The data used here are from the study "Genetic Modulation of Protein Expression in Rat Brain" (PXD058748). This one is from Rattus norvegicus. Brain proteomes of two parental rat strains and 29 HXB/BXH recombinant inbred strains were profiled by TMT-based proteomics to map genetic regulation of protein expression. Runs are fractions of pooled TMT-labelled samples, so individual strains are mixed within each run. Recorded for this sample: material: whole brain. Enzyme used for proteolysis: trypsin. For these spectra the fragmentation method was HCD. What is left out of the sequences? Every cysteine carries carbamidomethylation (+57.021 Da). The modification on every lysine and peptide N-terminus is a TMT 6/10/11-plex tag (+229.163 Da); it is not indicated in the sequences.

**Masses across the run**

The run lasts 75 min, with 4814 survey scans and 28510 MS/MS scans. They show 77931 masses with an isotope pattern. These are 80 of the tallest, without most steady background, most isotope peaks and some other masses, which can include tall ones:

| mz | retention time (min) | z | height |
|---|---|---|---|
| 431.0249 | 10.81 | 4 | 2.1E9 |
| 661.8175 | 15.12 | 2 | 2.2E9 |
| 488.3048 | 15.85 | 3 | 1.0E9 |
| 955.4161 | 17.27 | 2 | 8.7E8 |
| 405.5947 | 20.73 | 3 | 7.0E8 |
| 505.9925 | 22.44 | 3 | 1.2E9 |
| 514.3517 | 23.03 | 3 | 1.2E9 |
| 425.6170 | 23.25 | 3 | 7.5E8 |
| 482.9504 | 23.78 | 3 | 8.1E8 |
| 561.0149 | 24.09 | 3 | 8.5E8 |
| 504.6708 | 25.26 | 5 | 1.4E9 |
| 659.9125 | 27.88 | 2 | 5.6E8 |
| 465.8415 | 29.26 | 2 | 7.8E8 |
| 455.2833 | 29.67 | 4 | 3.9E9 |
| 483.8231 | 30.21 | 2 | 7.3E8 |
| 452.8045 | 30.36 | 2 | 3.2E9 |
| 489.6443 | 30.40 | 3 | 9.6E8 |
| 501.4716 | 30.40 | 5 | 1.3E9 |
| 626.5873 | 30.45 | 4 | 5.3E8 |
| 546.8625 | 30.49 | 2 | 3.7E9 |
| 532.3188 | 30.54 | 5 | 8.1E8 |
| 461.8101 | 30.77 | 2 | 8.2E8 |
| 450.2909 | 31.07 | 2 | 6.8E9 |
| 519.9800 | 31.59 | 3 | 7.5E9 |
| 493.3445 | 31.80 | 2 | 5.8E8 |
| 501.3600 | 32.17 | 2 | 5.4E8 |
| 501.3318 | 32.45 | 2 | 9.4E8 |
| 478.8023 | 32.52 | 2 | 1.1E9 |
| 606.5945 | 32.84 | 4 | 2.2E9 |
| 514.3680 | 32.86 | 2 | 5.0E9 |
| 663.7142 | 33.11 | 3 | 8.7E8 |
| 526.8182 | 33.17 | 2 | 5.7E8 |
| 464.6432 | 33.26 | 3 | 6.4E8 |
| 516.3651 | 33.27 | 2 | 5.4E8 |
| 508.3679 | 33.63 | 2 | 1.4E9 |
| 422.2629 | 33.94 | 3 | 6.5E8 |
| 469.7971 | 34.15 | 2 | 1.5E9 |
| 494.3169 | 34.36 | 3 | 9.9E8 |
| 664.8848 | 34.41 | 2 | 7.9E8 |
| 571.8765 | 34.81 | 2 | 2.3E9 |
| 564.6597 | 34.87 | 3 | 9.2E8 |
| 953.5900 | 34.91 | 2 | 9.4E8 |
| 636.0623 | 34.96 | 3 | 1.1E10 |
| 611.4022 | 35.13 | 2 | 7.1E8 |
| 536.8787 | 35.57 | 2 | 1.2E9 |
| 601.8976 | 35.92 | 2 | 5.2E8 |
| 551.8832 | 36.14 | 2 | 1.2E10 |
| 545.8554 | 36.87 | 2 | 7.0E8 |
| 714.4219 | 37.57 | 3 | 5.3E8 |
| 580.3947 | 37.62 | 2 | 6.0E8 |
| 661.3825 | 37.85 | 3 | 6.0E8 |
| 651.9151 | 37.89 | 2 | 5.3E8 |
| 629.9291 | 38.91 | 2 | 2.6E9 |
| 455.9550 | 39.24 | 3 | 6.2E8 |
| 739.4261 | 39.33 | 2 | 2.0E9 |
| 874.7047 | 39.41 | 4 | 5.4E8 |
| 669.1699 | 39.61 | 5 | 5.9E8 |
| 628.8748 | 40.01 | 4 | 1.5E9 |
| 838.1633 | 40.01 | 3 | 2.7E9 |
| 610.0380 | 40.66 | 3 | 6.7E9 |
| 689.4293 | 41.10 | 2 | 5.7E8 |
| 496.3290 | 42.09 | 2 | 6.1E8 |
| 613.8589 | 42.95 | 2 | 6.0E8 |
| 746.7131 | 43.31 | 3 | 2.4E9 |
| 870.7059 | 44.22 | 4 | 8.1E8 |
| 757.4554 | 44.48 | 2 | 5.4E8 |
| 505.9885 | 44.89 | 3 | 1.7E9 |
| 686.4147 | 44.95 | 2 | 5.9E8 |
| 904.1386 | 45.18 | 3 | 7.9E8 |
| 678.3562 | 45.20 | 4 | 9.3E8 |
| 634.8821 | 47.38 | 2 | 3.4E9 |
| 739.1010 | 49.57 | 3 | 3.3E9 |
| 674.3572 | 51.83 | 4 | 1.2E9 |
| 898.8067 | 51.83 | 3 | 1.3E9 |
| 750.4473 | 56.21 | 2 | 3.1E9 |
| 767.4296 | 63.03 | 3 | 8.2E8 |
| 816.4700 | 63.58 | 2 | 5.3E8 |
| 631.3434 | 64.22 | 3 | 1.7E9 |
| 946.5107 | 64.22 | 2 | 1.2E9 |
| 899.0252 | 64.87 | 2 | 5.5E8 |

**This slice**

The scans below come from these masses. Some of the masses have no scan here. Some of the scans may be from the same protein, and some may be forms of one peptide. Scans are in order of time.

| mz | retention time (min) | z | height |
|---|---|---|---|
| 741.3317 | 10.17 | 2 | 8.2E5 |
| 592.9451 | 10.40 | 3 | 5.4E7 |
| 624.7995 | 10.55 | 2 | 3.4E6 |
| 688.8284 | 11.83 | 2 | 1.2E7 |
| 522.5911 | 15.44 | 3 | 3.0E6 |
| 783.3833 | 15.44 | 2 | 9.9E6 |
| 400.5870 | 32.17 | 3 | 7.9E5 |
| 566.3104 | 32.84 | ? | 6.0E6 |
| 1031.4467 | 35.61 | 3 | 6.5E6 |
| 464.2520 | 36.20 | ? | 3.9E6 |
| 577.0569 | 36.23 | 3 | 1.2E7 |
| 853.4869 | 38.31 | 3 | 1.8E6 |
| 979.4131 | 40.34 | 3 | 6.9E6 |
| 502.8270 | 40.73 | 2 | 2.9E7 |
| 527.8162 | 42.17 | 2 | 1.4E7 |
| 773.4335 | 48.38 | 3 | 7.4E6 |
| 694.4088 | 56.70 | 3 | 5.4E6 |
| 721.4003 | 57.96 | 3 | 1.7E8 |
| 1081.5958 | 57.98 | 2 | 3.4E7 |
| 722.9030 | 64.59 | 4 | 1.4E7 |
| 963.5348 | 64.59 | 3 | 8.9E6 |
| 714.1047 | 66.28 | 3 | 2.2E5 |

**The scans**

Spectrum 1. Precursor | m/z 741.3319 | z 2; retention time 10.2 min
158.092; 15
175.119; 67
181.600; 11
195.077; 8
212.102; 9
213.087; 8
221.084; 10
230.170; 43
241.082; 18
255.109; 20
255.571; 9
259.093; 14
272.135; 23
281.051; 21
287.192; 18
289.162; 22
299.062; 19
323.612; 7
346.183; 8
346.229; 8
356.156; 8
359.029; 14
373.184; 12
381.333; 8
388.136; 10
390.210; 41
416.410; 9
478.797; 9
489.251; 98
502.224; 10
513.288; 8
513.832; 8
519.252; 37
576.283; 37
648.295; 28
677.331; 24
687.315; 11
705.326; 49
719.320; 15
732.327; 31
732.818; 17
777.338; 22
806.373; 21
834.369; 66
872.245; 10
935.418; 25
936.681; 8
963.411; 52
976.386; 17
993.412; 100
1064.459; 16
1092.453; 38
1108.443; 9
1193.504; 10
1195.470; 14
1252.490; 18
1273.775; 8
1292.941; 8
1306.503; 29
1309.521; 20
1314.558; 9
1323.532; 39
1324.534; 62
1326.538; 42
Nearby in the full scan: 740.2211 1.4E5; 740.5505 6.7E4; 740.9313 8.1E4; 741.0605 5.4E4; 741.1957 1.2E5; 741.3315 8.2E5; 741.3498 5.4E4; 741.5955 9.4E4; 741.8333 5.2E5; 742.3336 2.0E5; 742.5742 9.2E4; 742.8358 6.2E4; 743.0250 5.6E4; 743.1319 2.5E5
Assignment: GSDSEEEETNR
Match confidence: almost certain, 99%
Lower-ranked matches: none
Source protein: SEC63 homolog, protein translocation regulator (Sec63, A0A8I5ZYJ9)
Marked peaks:
158.09 → y1-NH3
175.12 → y1
230.17 → intact tag
241.08 → EE-H2O internal
259.09 → EE internal
272.14 → y2-NH3
287.19 → b1
289.16 → y2
346.23 → a2
373.18 → y3-NH3
388.14 → EEE internal
390.21 → y3
489.25 → b3
502.22 → y4-NH3
519.25 → y4
576.28 → b4
648.30 → y5
677.33 → a5
687.32 → b5-H2O
705.33 → b5
732.33 → prec-H2O++
732.82 → prec-NH3++
777.34 → y6
806.37 → a6
834.37 → b6
935.42 → a7
963.41 → b7
976.39 → y8-NH3
993.41 → y8
1064.46 → a8
1092.45 → b8
1108.44 → y9
1193.50 → b9
1195.47 → y10

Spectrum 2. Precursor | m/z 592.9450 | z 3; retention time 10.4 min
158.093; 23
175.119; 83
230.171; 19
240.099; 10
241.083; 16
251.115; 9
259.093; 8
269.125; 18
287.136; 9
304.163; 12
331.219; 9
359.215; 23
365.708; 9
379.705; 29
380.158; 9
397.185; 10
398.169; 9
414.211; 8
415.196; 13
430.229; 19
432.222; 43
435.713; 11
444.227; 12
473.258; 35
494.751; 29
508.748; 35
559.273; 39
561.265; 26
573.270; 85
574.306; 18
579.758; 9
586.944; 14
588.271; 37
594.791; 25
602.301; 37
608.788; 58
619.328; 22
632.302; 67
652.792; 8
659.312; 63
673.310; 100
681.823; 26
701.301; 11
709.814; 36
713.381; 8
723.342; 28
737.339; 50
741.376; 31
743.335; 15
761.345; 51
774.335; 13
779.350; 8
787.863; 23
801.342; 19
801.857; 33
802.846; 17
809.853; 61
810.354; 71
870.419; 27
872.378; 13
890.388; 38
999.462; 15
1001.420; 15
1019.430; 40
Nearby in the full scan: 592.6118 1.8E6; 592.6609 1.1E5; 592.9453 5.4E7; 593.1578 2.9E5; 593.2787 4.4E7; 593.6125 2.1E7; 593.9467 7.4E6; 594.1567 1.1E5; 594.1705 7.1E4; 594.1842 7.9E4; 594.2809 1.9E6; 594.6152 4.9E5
Assignment: ENEREEEAEQER
Match confidence: almost certain, 99%
Lower-ranked matches: none
Source protein: Neurosecretory protein VGF (Vgf, P20156)
Marked peaks:
158.09 → y1-NH3
175.12 → y1
230.17 → intact tag
241.08 → EE-H2O internal
259.09 → EE internal
287.14 → y2-NH3
304.16 → y2
331.22 → a1
359.22 → b1
379.71 → b4++
414.21 → y3-H2O
415.20 → y3-NH3
432.22 → y3
435.71 → b5-NH3++
444.23 → b5++
473.26 → b2
508.75 → b6++
561.27 → y4
573.27 → b7++
574.31 → a3
579.76 → y9-NH3++
586.94 → prec-H2O+++
588.27 → y9++
602.30 → b3
608.79 → b8++
632.30 → y5
652.79 → y10++
673.31 → b9++
701.30 → y11-NH3++
709.81 → y11++
737.34 → b10++
741.38 → b4-NH3
743.34 → y6-H2O
761.35 → y6
801.86 → b11++
870.42 → b5-NH3
872.38 → y7-H2O
890.39 → y7
999.46 → b6-NH3
1001.42 → y8-H2O
1019.43 → y8

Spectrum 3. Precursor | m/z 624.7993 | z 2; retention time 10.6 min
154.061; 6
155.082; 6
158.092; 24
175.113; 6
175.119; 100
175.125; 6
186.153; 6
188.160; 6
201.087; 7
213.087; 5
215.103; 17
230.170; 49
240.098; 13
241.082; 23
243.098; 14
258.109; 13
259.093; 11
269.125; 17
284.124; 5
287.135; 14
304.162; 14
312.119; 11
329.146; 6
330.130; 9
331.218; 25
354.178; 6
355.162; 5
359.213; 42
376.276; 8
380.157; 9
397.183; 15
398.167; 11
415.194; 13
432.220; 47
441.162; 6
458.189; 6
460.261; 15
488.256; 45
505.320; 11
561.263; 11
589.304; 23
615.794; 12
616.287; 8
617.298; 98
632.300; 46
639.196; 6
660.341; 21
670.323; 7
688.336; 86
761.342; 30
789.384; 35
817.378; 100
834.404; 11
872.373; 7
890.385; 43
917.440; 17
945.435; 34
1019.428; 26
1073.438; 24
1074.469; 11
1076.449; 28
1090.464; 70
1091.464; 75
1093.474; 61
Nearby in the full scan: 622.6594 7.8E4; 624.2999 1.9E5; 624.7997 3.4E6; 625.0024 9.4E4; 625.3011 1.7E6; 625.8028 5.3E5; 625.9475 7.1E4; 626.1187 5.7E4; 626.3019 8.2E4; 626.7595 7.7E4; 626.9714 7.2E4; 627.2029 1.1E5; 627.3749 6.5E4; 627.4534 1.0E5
Against scan 2, this peptide measures about 528.23 Da lighter. Recurring here: scan 2's b1, y1, y2, y3, y4, y5, y6 and y7.
Assignment: EEEAEQER
Match confidence: almost certain, 99%
Lower-ranked matches: none
Source protein: Neurosecretory protein VGF (Vgf, P20156)
Marked peaks:
158.09 → y1-NH3
175.12 → y1
201.09 → EA internal
230.17 → intact tag
240.10 → EQ-H2O internal
241.08 → EE-H2O internal
258.11 → EQ internal
259.09 → EE internal
287.14 → y2-NH3
304.16 → y2
312.12 → EEA-H2O internal
329.15 → AEQ internal
330.13 → EEA internal
331.22 → a1
359.21 → b1
415.19 → y3-NH3
432.22 → y3
458.19 → EAEQ internal
460.26 → a2
488.26 → b2
561.26 → y4
589.30 → a3
615.79 → prec-H2O++
616.29 → prec-NH3++
617.30 → b3
632.30 → y5
660.34 → a4
670.32 → b4-H2O
688.34 → b4
761.34 → y6
789.38 → a5
817.38 → b5
872.37 → y7-H2O
890.39 → y7
917.44 → a6
945.44 → b6

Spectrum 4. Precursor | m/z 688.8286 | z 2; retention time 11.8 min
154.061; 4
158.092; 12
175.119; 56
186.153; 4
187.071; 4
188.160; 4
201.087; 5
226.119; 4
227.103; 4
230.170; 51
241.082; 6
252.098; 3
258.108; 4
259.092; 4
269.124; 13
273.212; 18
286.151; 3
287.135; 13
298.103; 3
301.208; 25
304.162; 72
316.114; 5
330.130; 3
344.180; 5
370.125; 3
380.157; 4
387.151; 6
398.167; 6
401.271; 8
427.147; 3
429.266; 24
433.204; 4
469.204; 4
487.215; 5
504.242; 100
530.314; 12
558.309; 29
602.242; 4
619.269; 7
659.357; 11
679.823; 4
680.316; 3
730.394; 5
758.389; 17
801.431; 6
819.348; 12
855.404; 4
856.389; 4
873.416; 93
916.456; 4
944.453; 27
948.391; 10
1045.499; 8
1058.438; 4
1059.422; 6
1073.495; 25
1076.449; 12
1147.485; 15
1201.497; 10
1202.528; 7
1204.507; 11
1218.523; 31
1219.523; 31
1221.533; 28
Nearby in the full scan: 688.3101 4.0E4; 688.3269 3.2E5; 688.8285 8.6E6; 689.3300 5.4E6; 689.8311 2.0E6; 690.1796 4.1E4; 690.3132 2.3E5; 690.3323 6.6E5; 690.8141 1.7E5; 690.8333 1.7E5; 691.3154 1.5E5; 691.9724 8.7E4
Assignment: AQEEADAEER
Match confidence: almost certain, 99%
Lower-ranked matches: none
Source protein: Neurosecretory protein VGF (Vgf, P20156)
Marked peaks:
158.09 → y1-NH3
175.12 → y1
187.07 → AD internal
201.09 → EA internal
230.17 → intact tag
241.08 → EE-H2O internal
258.11 → QE internal
259.09 → EE internal
273.21 → a1
286.15 → y2-H2O
287.14 → y2-NH3
298.10 → EAD-H2O internal
301.21 → b1
304.16 → y2
316.11 → EAD internal
330.13 → EEA internal
387.15 → QEE internal
401.27 → a2
429.27 → b2
433.20 → y3
487.22 → y4-NH3
504.24 → y4
530.31 → a3
558.31 → b3
602.24 → y5-NH3
619.27 → y5
679.82 → prec-H2O++
680.32 → prec-NH3++
730.39 → a5
758.39 → b5
819.35 → y7
855.40 → b6-H2O
856.39 → b6-NH3
873.42 → b6
916.46 → a7
944.45 → b7
948.39 → y8
1045.50 → a8
1058.44 → y9-H2O
1059.42 → y9-NH3
1073.50 → b8
1076.45 → y9
1202.53 → b9

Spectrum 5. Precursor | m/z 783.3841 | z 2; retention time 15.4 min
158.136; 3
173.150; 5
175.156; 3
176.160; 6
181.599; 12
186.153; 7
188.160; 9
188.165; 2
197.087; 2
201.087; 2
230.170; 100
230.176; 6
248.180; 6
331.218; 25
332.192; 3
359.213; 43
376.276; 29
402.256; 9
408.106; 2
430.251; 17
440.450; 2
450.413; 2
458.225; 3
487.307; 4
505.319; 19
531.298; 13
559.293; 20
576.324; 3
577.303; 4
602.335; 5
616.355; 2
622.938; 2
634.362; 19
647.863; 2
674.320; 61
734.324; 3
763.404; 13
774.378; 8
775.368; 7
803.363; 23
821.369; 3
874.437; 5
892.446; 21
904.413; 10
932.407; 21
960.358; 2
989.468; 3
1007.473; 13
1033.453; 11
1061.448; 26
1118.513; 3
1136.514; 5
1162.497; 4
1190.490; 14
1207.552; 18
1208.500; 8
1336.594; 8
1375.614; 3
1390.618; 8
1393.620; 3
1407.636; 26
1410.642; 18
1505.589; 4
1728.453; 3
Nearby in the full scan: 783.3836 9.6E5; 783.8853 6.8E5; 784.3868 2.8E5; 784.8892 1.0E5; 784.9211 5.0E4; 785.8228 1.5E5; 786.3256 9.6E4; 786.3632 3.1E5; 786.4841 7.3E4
Assignment: EAEDEEEEK
Match confidence: almost certain, 99%
Lower-ranked matches: none
Source protein: Translational activator of cytochrome c oxidase 1 (Taco1, B2RYT9)
Marked peaks:
201.09 → AE internal
230.17 → intact tag
331.22 → a1
359.21 → b1
376.28 → y1
402.26 → a2
430.25 → b2
487.31 → y2-H2O
505.32 → y2
531.30 → a3
559.29 → b3
616.36 → y3-H2O
634.36 → y3
674.32 → b4
763.40 → y4
774.38 → prec-H2O++
775.37 → a5
803.36 → b5
874.44 → y5-H2O
892.45 → y5
904.41 → a6
932.41 → b6
989.47 → y6-H2O
1007.47 → y6
1033.45 → a7
1061.45 → b7
1118.51 → y7-H2O
1136.51 → y7
1162.50 → a8
1190.49 → b8
1207.55 → y8

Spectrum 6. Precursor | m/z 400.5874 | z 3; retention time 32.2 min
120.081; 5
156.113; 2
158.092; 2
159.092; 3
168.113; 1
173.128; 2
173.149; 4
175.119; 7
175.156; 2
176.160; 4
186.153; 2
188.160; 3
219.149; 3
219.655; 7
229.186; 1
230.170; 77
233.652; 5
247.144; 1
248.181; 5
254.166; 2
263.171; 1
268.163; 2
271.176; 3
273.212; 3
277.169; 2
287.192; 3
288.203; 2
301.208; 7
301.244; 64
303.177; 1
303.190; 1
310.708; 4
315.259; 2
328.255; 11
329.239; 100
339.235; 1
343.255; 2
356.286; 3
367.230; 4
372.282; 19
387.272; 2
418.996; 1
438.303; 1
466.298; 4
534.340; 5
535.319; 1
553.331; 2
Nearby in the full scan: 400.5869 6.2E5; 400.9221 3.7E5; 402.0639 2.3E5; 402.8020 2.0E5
Assignment: VHSIFVLR
Match confidence: almost certain, 99%
Lower-ranked matches: none
Source protein: Dol-P-Man:Man(5)GlcNAc(2)-PP-Dol alpha-1,3-mannosyltransferase (Alg3, F1M8K7)
Marked peaks:
120.08 → F immonium
158.09 → y1-NH3
175.12 → y1
219.15 → FV-CO internal
230.17 → intact tag
233.65 → b2++
247.14 → FV internal
268.16 → b3-H2O++
271.18 → y2-NH3
277.17 → b3++
288.20 → y2
301.24 → a1
329.24 → b1
387.27 → y3
438.30 → a2
466.30 → b2
534.34 → y4
535.32 → b3-H2O
553.33 → b3

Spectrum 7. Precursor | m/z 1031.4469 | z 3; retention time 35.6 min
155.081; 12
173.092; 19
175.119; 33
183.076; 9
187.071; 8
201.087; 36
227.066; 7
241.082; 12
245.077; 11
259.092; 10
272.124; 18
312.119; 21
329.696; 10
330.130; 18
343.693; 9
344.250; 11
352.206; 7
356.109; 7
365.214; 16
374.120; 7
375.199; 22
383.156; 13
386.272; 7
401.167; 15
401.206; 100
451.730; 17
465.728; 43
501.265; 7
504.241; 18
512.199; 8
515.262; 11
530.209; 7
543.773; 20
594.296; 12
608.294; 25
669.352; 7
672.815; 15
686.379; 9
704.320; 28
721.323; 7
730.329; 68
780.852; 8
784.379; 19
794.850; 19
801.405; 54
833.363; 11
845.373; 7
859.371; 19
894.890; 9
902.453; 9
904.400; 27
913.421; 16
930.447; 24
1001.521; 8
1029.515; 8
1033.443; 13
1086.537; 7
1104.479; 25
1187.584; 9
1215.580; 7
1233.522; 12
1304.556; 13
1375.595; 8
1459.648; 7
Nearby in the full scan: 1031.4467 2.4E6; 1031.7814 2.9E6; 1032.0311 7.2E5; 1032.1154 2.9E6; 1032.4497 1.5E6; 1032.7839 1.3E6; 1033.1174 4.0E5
Assignment: RGGGEDEVGEEDEEAAEAEAEAEEAER
Match confidence: almost certain, 99%
Lower-ranked matches: none
Source protein: Neurosecretory protein VGF (Vgf, P20156)
Marked peaks:
173.09 → EA-CO internal
175.12 → y1
183.08 → EA-H2O internal
187.07 → GE internal
201.09 → EA internal
227.07 → ED-H2O internal
241.08 → EE-H2O internal
245.08 → ED internal
259.09 → EE internal
272.12 → EAA internal
312.12 → EEA-H2O internal
330.13 → EEA internal
343.69 → b5++
356.11 → EDE-H2O internal
374.12 → EDE internal
375.20 → y3
386.27 → b1
401.17 → DEVG internal
401.21 → b6++
465.73 → b7++
504.24 → y4
515.26 → b8++
543.77 → b9++
608.29 → b10++
669.35 → b5-NH3
672.82 → b11++
686.38 → b5
704.32 → y6
721.32 → b12-H2O++
730.33 → b12++
784.38 → b6-NH3
794.85 → b13++
801.41 → b6
833.36 → y7
859.37 → b14++
894.89 → b15++
902.45 → a7
904.40 → y8
913.42 → b7-NH3
930.45 → b7
1001.52 → a8
1029.52 → b8
1033.44 → y9
1086.54 → b9
1104.48 → y10
1187.58 → a10
1215.58 → b10
1233.52 → y11
1304.56 → y12
1375.60 → y13
1459.65 → b12

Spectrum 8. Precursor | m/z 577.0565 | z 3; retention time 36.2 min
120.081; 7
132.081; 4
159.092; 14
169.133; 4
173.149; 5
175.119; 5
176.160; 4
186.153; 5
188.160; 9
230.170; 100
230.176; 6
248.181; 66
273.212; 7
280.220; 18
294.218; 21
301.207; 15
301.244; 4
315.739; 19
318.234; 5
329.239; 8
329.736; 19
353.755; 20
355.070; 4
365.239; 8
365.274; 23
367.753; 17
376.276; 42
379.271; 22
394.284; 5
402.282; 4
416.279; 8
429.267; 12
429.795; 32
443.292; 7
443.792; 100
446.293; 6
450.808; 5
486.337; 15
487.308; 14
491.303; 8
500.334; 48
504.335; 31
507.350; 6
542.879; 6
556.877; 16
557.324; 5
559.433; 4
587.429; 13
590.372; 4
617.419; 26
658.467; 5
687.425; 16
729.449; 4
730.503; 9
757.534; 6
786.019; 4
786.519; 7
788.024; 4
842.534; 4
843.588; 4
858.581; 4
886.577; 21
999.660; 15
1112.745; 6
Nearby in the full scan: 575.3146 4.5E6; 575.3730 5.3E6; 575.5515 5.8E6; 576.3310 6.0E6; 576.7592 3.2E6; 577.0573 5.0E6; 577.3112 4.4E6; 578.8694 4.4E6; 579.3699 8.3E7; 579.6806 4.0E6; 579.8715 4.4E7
Assignment: KAVELIIQK
Match confidence: almost certain, 99%
Lower-ranked matches: none
Source protein: RNA-binding protein Nova-1 (Nova1, Q80WA4)
Marked peaks:
230.17 → intact tag
294.22 → b1++
329.74 → b2++
376.28 → y1
379.27 → b3++
443.79 → b4++
487.31 → y2-NH3
500.33 → b5++
504.34 → y2
556.88 → b6++
559.43 → a1
587.43 → b1
617.42 → y3
658.47 → b2
730.50 → y4
757.53 → b3
843.59 → y5
858.58 → a4
886.58 → b4
999.66 → b5
1112.75 → b6

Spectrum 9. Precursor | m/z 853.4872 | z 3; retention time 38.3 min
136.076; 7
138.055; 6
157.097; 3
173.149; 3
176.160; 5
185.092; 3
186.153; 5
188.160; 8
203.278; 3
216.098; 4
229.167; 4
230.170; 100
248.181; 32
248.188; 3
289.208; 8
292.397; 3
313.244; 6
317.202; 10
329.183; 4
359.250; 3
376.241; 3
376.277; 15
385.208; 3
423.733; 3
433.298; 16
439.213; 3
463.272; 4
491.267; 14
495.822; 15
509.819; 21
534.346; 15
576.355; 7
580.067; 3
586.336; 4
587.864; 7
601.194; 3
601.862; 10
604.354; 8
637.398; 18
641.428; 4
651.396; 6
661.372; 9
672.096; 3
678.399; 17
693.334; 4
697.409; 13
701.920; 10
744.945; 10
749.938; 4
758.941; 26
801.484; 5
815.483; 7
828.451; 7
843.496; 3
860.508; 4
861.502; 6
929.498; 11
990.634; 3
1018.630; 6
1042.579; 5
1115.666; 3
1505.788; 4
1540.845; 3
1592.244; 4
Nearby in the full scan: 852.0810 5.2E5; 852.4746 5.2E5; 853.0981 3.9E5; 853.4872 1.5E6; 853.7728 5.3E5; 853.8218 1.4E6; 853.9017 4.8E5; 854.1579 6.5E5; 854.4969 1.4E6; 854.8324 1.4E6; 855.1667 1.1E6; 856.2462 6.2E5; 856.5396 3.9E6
Assignment: SSSLGKPSVTNITMYTGK
Match confidence: almost certain, 99%
Lower-ranked matches: none
Source protein: von Willebrand factor A domain-containing protein 8 (Vwa8, A0A0G2K3W1)
Marked peaks:
136.08 → Y immonium
157.10 → PS-CO internal
185.09 → PS internal
216.10 → TN internal
230.17 → intact tag
289.21 → a1
317.20 → b1
329.18 → TNI internal
359.25 → y1-NH3
376.24 → a2
376.28 → y1
385.21 → PSVT internal
433.30 → y2
463.27 → a3
491.27 → b3
509.82 → b6++
534.35 → y3
576.36 → a4
586.34 → b4-H2O
601.86 → b8++
604.35 → b4
651.40 → b9++
661.37 → b5
697.41 → y4
701.92 → b10++
749.94 → b11-H2O++
758.94 → b11++
815.48 → b12++
828.45 → y5
929.50 → y6
990.63 → a6
1018.63 → b6
1042.58 → y7

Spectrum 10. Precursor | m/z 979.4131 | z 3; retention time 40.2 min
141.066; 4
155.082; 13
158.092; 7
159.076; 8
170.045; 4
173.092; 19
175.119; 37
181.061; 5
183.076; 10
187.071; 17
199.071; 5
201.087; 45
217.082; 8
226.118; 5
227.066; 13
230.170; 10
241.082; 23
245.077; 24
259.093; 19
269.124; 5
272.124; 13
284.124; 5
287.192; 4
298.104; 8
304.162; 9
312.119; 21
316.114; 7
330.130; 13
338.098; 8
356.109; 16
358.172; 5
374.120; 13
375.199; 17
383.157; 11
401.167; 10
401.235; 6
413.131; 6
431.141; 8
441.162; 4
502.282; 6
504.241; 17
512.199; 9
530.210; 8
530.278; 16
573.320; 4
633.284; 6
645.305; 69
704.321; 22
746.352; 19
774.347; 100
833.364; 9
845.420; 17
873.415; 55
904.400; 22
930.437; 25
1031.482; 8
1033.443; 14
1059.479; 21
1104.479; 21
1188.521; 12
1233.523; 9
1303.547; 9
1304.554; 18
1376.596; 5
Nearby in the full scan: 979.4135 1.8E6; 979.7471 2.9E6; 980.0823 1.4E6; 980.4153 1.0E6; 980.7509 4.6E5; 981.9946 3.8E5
Against scan 7, this peptide measures about 156.10 Da lighter. Recurring here: scan 7's y4, y6, y7, y8, y9, y10, y11 and y12. Moved by the same mass: that scan's b5 to 530.28 (b4 here), b6 to 645.31 (b5 here), b7 to 774.35 (b6 here), b8 to 873.42 (b7 here), b9 to 930.44 (b8 here).
Assignment: GGGEDEVGEEDEEAAEAEAEAEEAER
Match confidence: almost certain, 99%
Lower-ranked matches: none
Source protein: Neurosecretory protein VGF (Vgf, P20156)
Marked peaks:
158.09 → y1-NH3
159.08 → GE-CO internal
173.09 → EA-CO internal
175.12 → y1
183.08 → EA-H2O internal
187.07 → GE internal
201.09 → EA internal
217.08 → ED-CO internal
227.07 → ED-H2O internal
230.17 → intact tag
241.08 → EE-H2O internal
245.08 → ED internal
259.09 → EE internal
272.12 → EAA internal
287.19 → b1
298.10 → GEE-H2O internal
304.16 → y2
312.12 → EEA-H2O internal
316.11 → GEE internal
330.13 → EEA internal
356.11 → EDE-H2O internal
358.17 → y3-NH3
374.12 → EDE internal
375.20 → y3
401.17 → DEVG internal
401.24 → b3
431.14 → GEDE internal
502.28 → a4
504.24 → y4
530.28 → b4
633.28 → y5
645.31 → b5
704.32 → y6
746.35 → a6
774.35 → b6
833.36 → y7
845.42 → a7
873.42 → b7
904.40 → y8
930.44 → b8
1031.48 → a9
1033.44 → y9
1059.48 → b9
1104.48 → y10
1188.52 → b10
1233.52 → y11
1303.55 → b11
1304.55 → y12

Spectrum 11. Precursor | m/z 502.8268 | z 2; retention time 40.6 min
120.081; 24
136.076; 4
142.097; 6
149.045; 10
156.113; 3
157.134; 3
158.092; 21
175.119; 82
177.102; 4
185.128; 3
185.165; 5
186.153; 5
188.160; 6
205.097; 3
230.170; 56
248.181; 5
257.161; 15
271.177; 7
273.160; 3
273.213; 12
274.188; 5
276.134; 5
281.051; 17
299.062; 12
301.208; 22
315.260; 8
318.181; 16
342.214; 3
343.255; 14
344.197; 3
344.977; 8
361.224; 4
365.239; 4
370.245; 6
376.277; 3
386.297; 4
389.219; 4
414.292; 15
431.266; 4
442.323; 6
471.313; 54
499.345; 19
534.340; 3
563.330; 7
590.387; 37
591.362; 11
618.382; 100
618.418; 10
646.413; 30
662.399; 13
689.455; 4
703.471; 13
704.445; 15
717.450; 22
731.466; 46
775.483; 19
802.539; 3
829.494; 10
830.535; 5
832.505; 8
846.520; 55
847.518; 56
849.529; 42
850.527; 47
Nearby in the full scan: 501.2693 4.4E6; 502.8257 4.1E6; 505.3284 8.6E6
Assignment: ALGFLVR
Match confidence: more likely than not, 80%
Lower-ranked matches: none
Source protein: Ral GTPase-activating protein subunit beta (Ralgapb, P86410), if the peptide is right
Marked peaks:
120.08 → F immonium
158.09 → y1-NH3
175.12 → y1
177.10 → GF-CO internal
205.10 → GF internal
230.17 → intact tag
257.16 → y2-NH3
273.21 → a1
274.19 → y2
301.21 → b1
318.18 → LGF internal
370.25 → y3-NH3
386.30 → a2
414.29 → b2
431.27 → LGFL internal
471.31 → b3
534.34 → y4
590.39 → a4
591.36 → y5
618.38 → b4
703.47 → a5
704.45 → y6
731.47 → b5
802.54 → a6
830.54 → b6

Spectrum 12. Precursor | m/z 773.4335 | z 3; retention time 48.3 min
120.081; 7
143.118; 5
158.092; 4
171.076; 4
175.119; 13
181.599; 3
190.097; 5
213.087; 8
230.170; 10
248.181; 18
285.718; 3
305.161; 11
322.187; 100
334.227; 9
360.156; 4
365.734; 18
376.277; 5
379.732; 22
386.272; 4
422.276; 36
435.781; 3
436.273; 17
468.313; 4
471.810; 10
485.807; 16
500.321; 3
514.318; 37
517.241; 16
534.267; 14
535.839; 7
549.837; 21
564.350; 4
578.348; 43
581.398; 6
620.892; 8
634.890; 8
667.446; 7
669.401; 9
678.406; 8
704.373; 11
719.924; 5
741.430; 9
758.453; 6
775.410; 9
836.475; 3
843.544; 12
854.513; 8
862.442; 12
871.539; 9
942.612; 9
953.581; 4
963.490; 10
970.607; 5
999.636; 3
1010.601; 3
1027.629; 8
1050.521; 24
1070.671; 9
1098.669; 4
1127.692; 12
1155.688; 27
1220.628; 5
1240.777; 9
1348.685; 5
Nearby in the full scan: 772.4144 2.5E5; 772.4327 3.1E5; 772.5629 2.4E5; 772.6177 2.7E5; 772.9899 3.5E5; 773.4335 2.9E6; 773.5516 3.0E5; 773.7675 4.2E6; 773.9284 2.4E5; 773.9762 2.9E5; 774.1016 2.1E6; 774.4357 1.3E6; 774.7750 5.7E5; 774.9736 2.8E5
Assignment: RVICLVGAGISTSAGIPDFR
Match confidence: almost certain, 99%
Lower-ranked matches: none
Source protein: NAD-dependent protein deacetylase sirtuin-2 (Sirt2, Q5RJQ4)
Marked peaks:
120.08 → F immonium
158.09 → y1-NH3
175.12 → y1
213.09 → PD internal
230.17 → intact tag
305.16 → y2-NH3
322.19 → y2
360.16 → PDF internal
379.73 → b4++
386.27 → b1
436.27 → b5++
468.31 → b2-NH3
485.81 → b6++
514.32 → b7++
517.24 → y4-NH3
534.27 → y4
549.84 → b8++
578.35 → b9++
581.40 → b3-NH3
634.89 → b10++
669.40 → b11-H2O++
678.41 → b11++
704.37 → y6
719.92 → b12-H2O++
741.43 → b4-NH3
758.45 → b4
775.41 → y7
836.48 → b15++
843.54 → a5
854.51 → b5-NH3
862.44 → y8
871.54 → b5
942.61 → a6
953.58 → b6-NH3
963.49 → y9
970.61 → b6
999.64 → a7
1010.60 → b7-NH3
1027.63 → b7
1050.52 → y10
1070.67 → a8
1098.67 → b8
1127.69 → a9
1155.69 → b9
1220.63 → y12
1348.69 → y14

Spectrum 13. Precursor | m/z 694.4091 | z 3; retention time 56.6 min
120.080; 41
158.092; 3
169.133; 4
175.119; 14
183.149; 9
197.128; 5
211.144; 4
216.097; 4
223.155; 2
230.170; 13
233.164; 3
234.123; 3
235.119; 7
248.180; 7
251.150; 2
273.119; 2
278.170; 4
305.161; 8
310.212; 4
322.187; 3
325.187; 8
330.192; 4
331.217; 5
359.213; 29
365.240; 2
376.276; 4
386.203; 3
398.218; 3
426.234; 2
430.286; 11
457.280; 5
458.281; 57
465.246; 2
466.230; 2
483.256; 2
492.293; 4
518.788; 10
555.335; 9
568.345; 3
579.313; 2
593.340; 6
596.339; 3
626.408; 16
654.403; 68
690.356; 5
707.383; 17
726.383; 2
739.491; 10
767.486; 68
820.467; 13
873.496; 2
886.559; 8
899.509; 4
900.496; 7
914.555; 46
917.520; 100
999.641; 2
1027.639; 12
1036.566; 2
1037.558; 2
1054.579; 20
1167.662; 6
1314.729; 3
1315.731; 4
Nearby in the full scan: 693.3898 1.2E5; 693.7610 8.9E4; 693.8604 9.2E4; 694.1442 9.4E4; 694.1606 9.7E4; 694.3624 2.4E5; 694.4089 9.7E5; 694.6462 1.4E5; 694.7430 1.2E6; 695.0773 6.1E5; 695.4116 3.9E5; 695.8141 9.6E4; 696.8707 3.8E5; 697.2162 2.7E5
Assignment: EVPVIFIHPLNTGLFR
Match confidence: almost certain, 99%
Lower-ranked matches: none
Source protein: Ral GTPase-activating protein subunit beta (Ralgapb, P86410)
Marked peaks:
120.08 → F immonium
158.09 → y1-NH3
169.13 → VP-CO internal
175.12 → y1
183.15 → PL-CO internal
197.13 → VP internal
211.14 → PL internal
216.10 → NT internal
223.16 → IH-CO internal
230.17 → intact tag
235.12 → HP internal
251.15 → IH internal
273.12 → NTG internal
305.16 → y2-NH3
310.21 → PVI internal
322.19 → y2
325.19 → PLN internal
331.22 → a1
359.21 → b1
386.20 → LNTG internal
398.22 → FIH internal
426.23 → PLNT internal
430.29 → a2
457.28 → PVIF internal
458.28 → b2
483.26 → PLNTG internal
492.29 → y4
518.79 → y9-H2O++
555.34 → b3
593.34 → y5
596.34 → PLNTGL internal
626.41 → a4
654.40 → b4
690.36 → y6-NH3
707.38 → y6
739.49 → a5
767.49 → b5
820.47 → y7
886.56 → a6
899.51 → y8-H2O
900.50 → y8-NH3
914.56 → b6
917.52 → y8
999.64 → a7
1027.64 → b7
1036.57 → y9-H2O
1037.56 → y9-NH3
1054.58 → y9
1167.66 → y10
1314.73 → y11
1315.73 → y11 isotope

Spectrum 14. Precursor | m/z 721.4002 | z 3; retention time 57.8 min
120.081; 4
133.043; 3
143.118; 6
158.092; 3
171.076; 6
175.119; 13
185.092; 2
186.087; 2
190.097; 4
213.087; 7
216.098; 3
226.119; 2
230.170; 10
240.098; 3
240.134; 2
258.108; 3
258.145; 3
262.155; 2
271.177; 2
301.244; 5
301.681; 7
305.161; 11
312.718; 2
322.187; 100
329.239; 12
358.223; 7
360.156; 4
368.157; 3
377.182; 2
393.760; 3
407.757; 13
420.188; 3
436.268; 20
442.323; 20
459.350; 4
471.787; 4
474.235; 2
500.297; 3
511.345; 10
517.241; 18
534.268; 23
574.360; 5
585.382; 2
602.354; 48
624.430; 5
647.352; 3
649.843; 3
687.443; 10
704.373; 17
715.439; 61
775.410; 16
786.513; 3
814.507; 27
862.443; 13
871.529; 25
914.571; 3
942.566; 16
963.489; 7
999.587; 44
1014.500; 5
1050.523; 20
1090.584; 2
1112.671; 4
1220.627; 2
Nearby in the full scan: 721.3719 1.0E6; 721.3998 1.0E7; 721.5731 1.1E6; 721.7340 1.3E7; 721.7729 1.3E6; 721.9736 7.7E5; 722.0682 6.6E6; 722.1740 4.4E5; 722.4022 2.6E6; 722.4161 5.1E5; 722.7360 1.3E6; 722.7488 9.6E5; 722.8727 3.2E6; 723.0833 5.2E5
Compared with scan 12, this peptide measures about 156.10 Da lighter. Recurring here: scan 12's y2, y4, y6, y7, y8, y9, y10 and y12. Moved by the same mass: scan 12's b4 to 602.35 (b3 here), b5 to 715.44 (b4 here), b6 to 814.51 (b5 here), b7 to 871.53 (b6 here), b8 to 942.57 (b7 here).
Assignment: VICLVGAGISTSAGIPDFR
Match confidence: almost certain, 99%
Lower-ranked matches: none
Source protein: NAD-dependent protein deacetylase sirtuin-2 (Sirt2, Q5RJQ4)
Marked peaks:
120.08 → F immonium
133.04 → C(cam) immonium
158.09 → y1-NH3
175.12 → y1
185.09 → PD-CO internal
186.09 → GAG internal
213.09 → PD internal
216.10 → SAG internal
230.17 → intact tag
240.13 → GIS-H2O internal
258.15 → GIS internal
301.24 → a1
305.16 → y2-NH3
322.19 → y2
329.24 → b1
360.16 → PDF internal
420.19 → y3-NH3
442.32 → b2
517.24 → y4-NH3
534.27 → y4
574.36 → a3
602.35 → b3
647.35 → y5
687.44 → a4
704.37 → y6
715.44 → b4
775.41 → y7
786.51 → a5
814.51 → b5
862.44 → y8
871.53 → b6
914.57 → a7
942.57 → b7
963.49 → y9
999.59 → b8
1050.52 → y10
1112.67 → b9
1220.63 → y12

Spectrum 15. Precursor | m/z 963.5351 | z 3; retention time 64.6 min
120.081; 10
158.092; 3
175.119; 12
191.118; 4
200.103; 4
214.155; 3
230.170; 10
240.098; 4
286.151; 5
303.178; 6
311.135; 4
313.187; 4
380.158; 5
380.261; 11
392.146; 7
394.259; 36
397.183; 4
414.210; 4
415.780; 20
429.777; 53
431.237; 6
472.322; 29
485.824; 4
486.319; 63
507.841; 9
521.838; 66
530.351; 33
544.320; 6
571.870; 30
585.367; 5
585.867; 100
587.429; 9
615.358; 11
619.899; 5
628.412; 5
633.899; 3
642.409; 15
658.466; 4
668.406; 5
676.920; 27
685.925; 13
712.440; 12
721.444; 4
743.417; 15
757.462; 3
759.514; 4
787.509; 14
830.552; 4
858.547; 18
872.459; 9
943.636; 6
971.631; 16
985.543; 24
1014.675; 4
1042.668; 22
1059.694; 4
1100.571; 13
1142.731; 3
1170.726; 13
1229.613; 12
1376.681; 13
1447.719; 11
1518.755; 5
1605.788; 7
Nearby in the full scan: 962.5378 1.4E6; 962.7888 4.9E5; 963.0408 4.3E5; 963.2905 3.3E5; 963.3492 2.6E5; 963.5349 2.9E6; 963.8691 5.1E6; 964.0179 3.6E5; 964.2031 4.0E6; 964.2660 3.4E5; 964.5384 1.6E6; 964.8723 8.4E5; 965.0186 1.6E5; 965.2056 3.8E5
Assignment: KAEALAQISAAFEDLEQALQQR
Match confidence: almost certain, 99%
Lower-ranked matches: none
Source protein: Tripartite motif-containing protein 3 (Trim3, O70277)
Marked peaks:
120.08 → F immonium
158.09 → y1-NH3
175.12 → y1
200.10 → AQ internal
230.17 → intact tag
286.15 → y2-NH3
303.18 → y2
313.19 → LAQ internal
392.15 → FED internal
394.26 → b3++
414.21 → y3-NH3
429.78 → b4++
431.24 → y3
486.32 → b5++
521.84 → b6++
544.32 → y4
585.87 → b7++
587.43 → b1
615.36 → y5
633.90 → b8-NH3++
642.41 → b8++
658.47 → b2
676.92 → b9-H2O++
685.93 → b9++
712.44 → b10-H2O++
721.44 → b10++
743.42 → y6
759.51 → a3
787.51 → b3
830.55 → a4
858.55 → b4
872.46 → y7
943.64 → a5
971.63 → b5
985.54 → y8
1014.68 → a6
1042.67 → b6
1100.57 → y9
1142.73 → a7
1170.73 → b7
1229.61 → y10
1376.68 → y11
1447.72 → y12
1518.76 → y13
1605.79 → y14

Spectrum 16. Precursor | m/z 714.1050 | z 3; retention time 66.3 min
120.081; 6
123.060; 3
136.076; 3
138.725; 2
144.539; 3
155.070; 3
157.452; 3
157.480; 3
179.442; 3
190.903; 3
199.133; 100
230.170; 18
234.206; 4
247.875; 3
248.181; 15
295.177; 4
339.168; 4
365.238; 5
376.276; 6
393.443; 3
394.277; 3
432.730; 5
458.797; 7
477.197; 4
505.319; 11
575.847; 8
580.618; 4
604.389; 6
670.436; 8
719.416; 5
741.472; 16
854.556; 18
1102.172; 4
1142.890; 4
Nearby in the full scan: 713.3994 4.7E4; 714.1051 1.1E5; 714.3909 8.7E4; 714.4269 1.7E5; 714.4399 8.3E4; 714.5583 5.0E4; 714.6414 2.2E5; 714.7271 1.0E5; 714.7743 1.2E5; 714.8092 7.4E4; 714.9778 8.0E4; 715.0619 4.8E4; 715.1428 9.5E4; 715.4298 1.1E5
Assignment: LLVDAILNQLVDVEK
Match confidence: almost certain, 99%
Lower-ranked matches: none
Source protein: Ufm1-specific protease 2 (Ufsp2, Q5XIB4)
Marked peaks:
230.17 → intact tag
376.28 → y1
505.32 → y2
604.39 → y3
670.44 → b4
719.42 → y4
741.47 → b5
854.56 → b6

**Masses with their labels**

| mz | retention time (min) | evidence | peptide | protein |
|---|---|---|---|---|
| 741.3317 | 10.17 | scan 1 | GSDSEEEETNR | Sec63 |
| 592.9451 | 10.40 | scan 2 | ENEREEEAEQER | Vgf |
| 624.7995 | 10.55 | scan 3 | EEEAEQER | Vgf |
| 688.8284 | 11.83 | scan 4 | AQEEADAEER | Vgf |
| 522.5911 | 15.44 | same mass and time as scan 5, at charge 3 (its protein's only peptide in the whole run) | EAEDEEEEK | Taco1 (rests on one peptide) |
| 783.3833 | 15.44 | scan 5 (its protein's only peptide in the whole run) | EAEDEEEEK | Taco1 (rests on one peptide) |
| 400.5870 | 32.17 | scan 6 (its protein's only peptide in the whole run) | VHSIFVLR | Alg3 (rests on one peptide) |
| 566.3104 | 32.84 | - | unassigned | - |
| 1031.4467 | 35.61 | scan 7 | RGGGEDEVGEEDEEAAEAEAEAEEAER | Vgf |
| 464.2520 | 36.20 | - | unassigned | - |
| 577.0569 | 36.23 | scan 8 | KAVELIIQK | Nova1 |
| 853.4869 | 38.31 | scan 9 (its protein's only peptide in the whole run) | SSSLGKPSVTNITMYTGK | Vwa8 (rests on one peptide) |
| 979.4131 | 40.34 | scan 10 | GGGEDEVGEEDEEAAEAEAEAEEAER | Vgf |
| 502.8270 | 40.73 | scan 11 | ALGFLVR (uncertain) | Ralgapb, if the peptide is right |
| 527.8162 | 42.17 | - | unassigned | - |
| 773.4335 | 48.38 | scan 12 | RVICLVGAGISTSAGIPDFR | Sirt2 |
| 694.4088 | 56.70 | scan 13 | EVPVIFIHPLNTGLFR | Ralgapb |
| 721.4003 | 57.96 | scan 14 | VICLVGAGISTSAGIPDFR | Sirt2 |
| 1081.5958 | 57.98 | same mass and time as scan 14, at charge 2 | VICLVGAGISTSAGIPDFR | Sirt2 |
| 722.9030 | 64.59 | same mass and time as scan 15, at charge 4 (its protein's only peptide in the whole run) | KAEALAQISAAFEDLEQALQQR | Trim3 (rests on one peptide) |
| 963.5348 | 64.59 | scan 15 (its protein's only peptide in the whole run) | KAEALAQISAAFEDLEQALQQR | Trim3 (rests on one peptide) |
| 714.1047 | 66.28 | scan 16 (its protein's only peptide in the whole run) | LLVDAILNQLVDVEK | Ufsp2 (rests on one peptide) |

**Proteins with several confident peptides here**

- Scans 2, 3, 4, 7 and 10: 5 peptides of Neurosecretory protein VGF (Vgf, P20156). These scans cover residues 362-400 and 588-597 of its 617 residues.
- Scans 12 and 14: 2 peptides of NAD-dependent protein deacetylase sirtuin-2 (Sirt2, Q5RJQ4). These scans cover residues 41-60 of its 350 residues.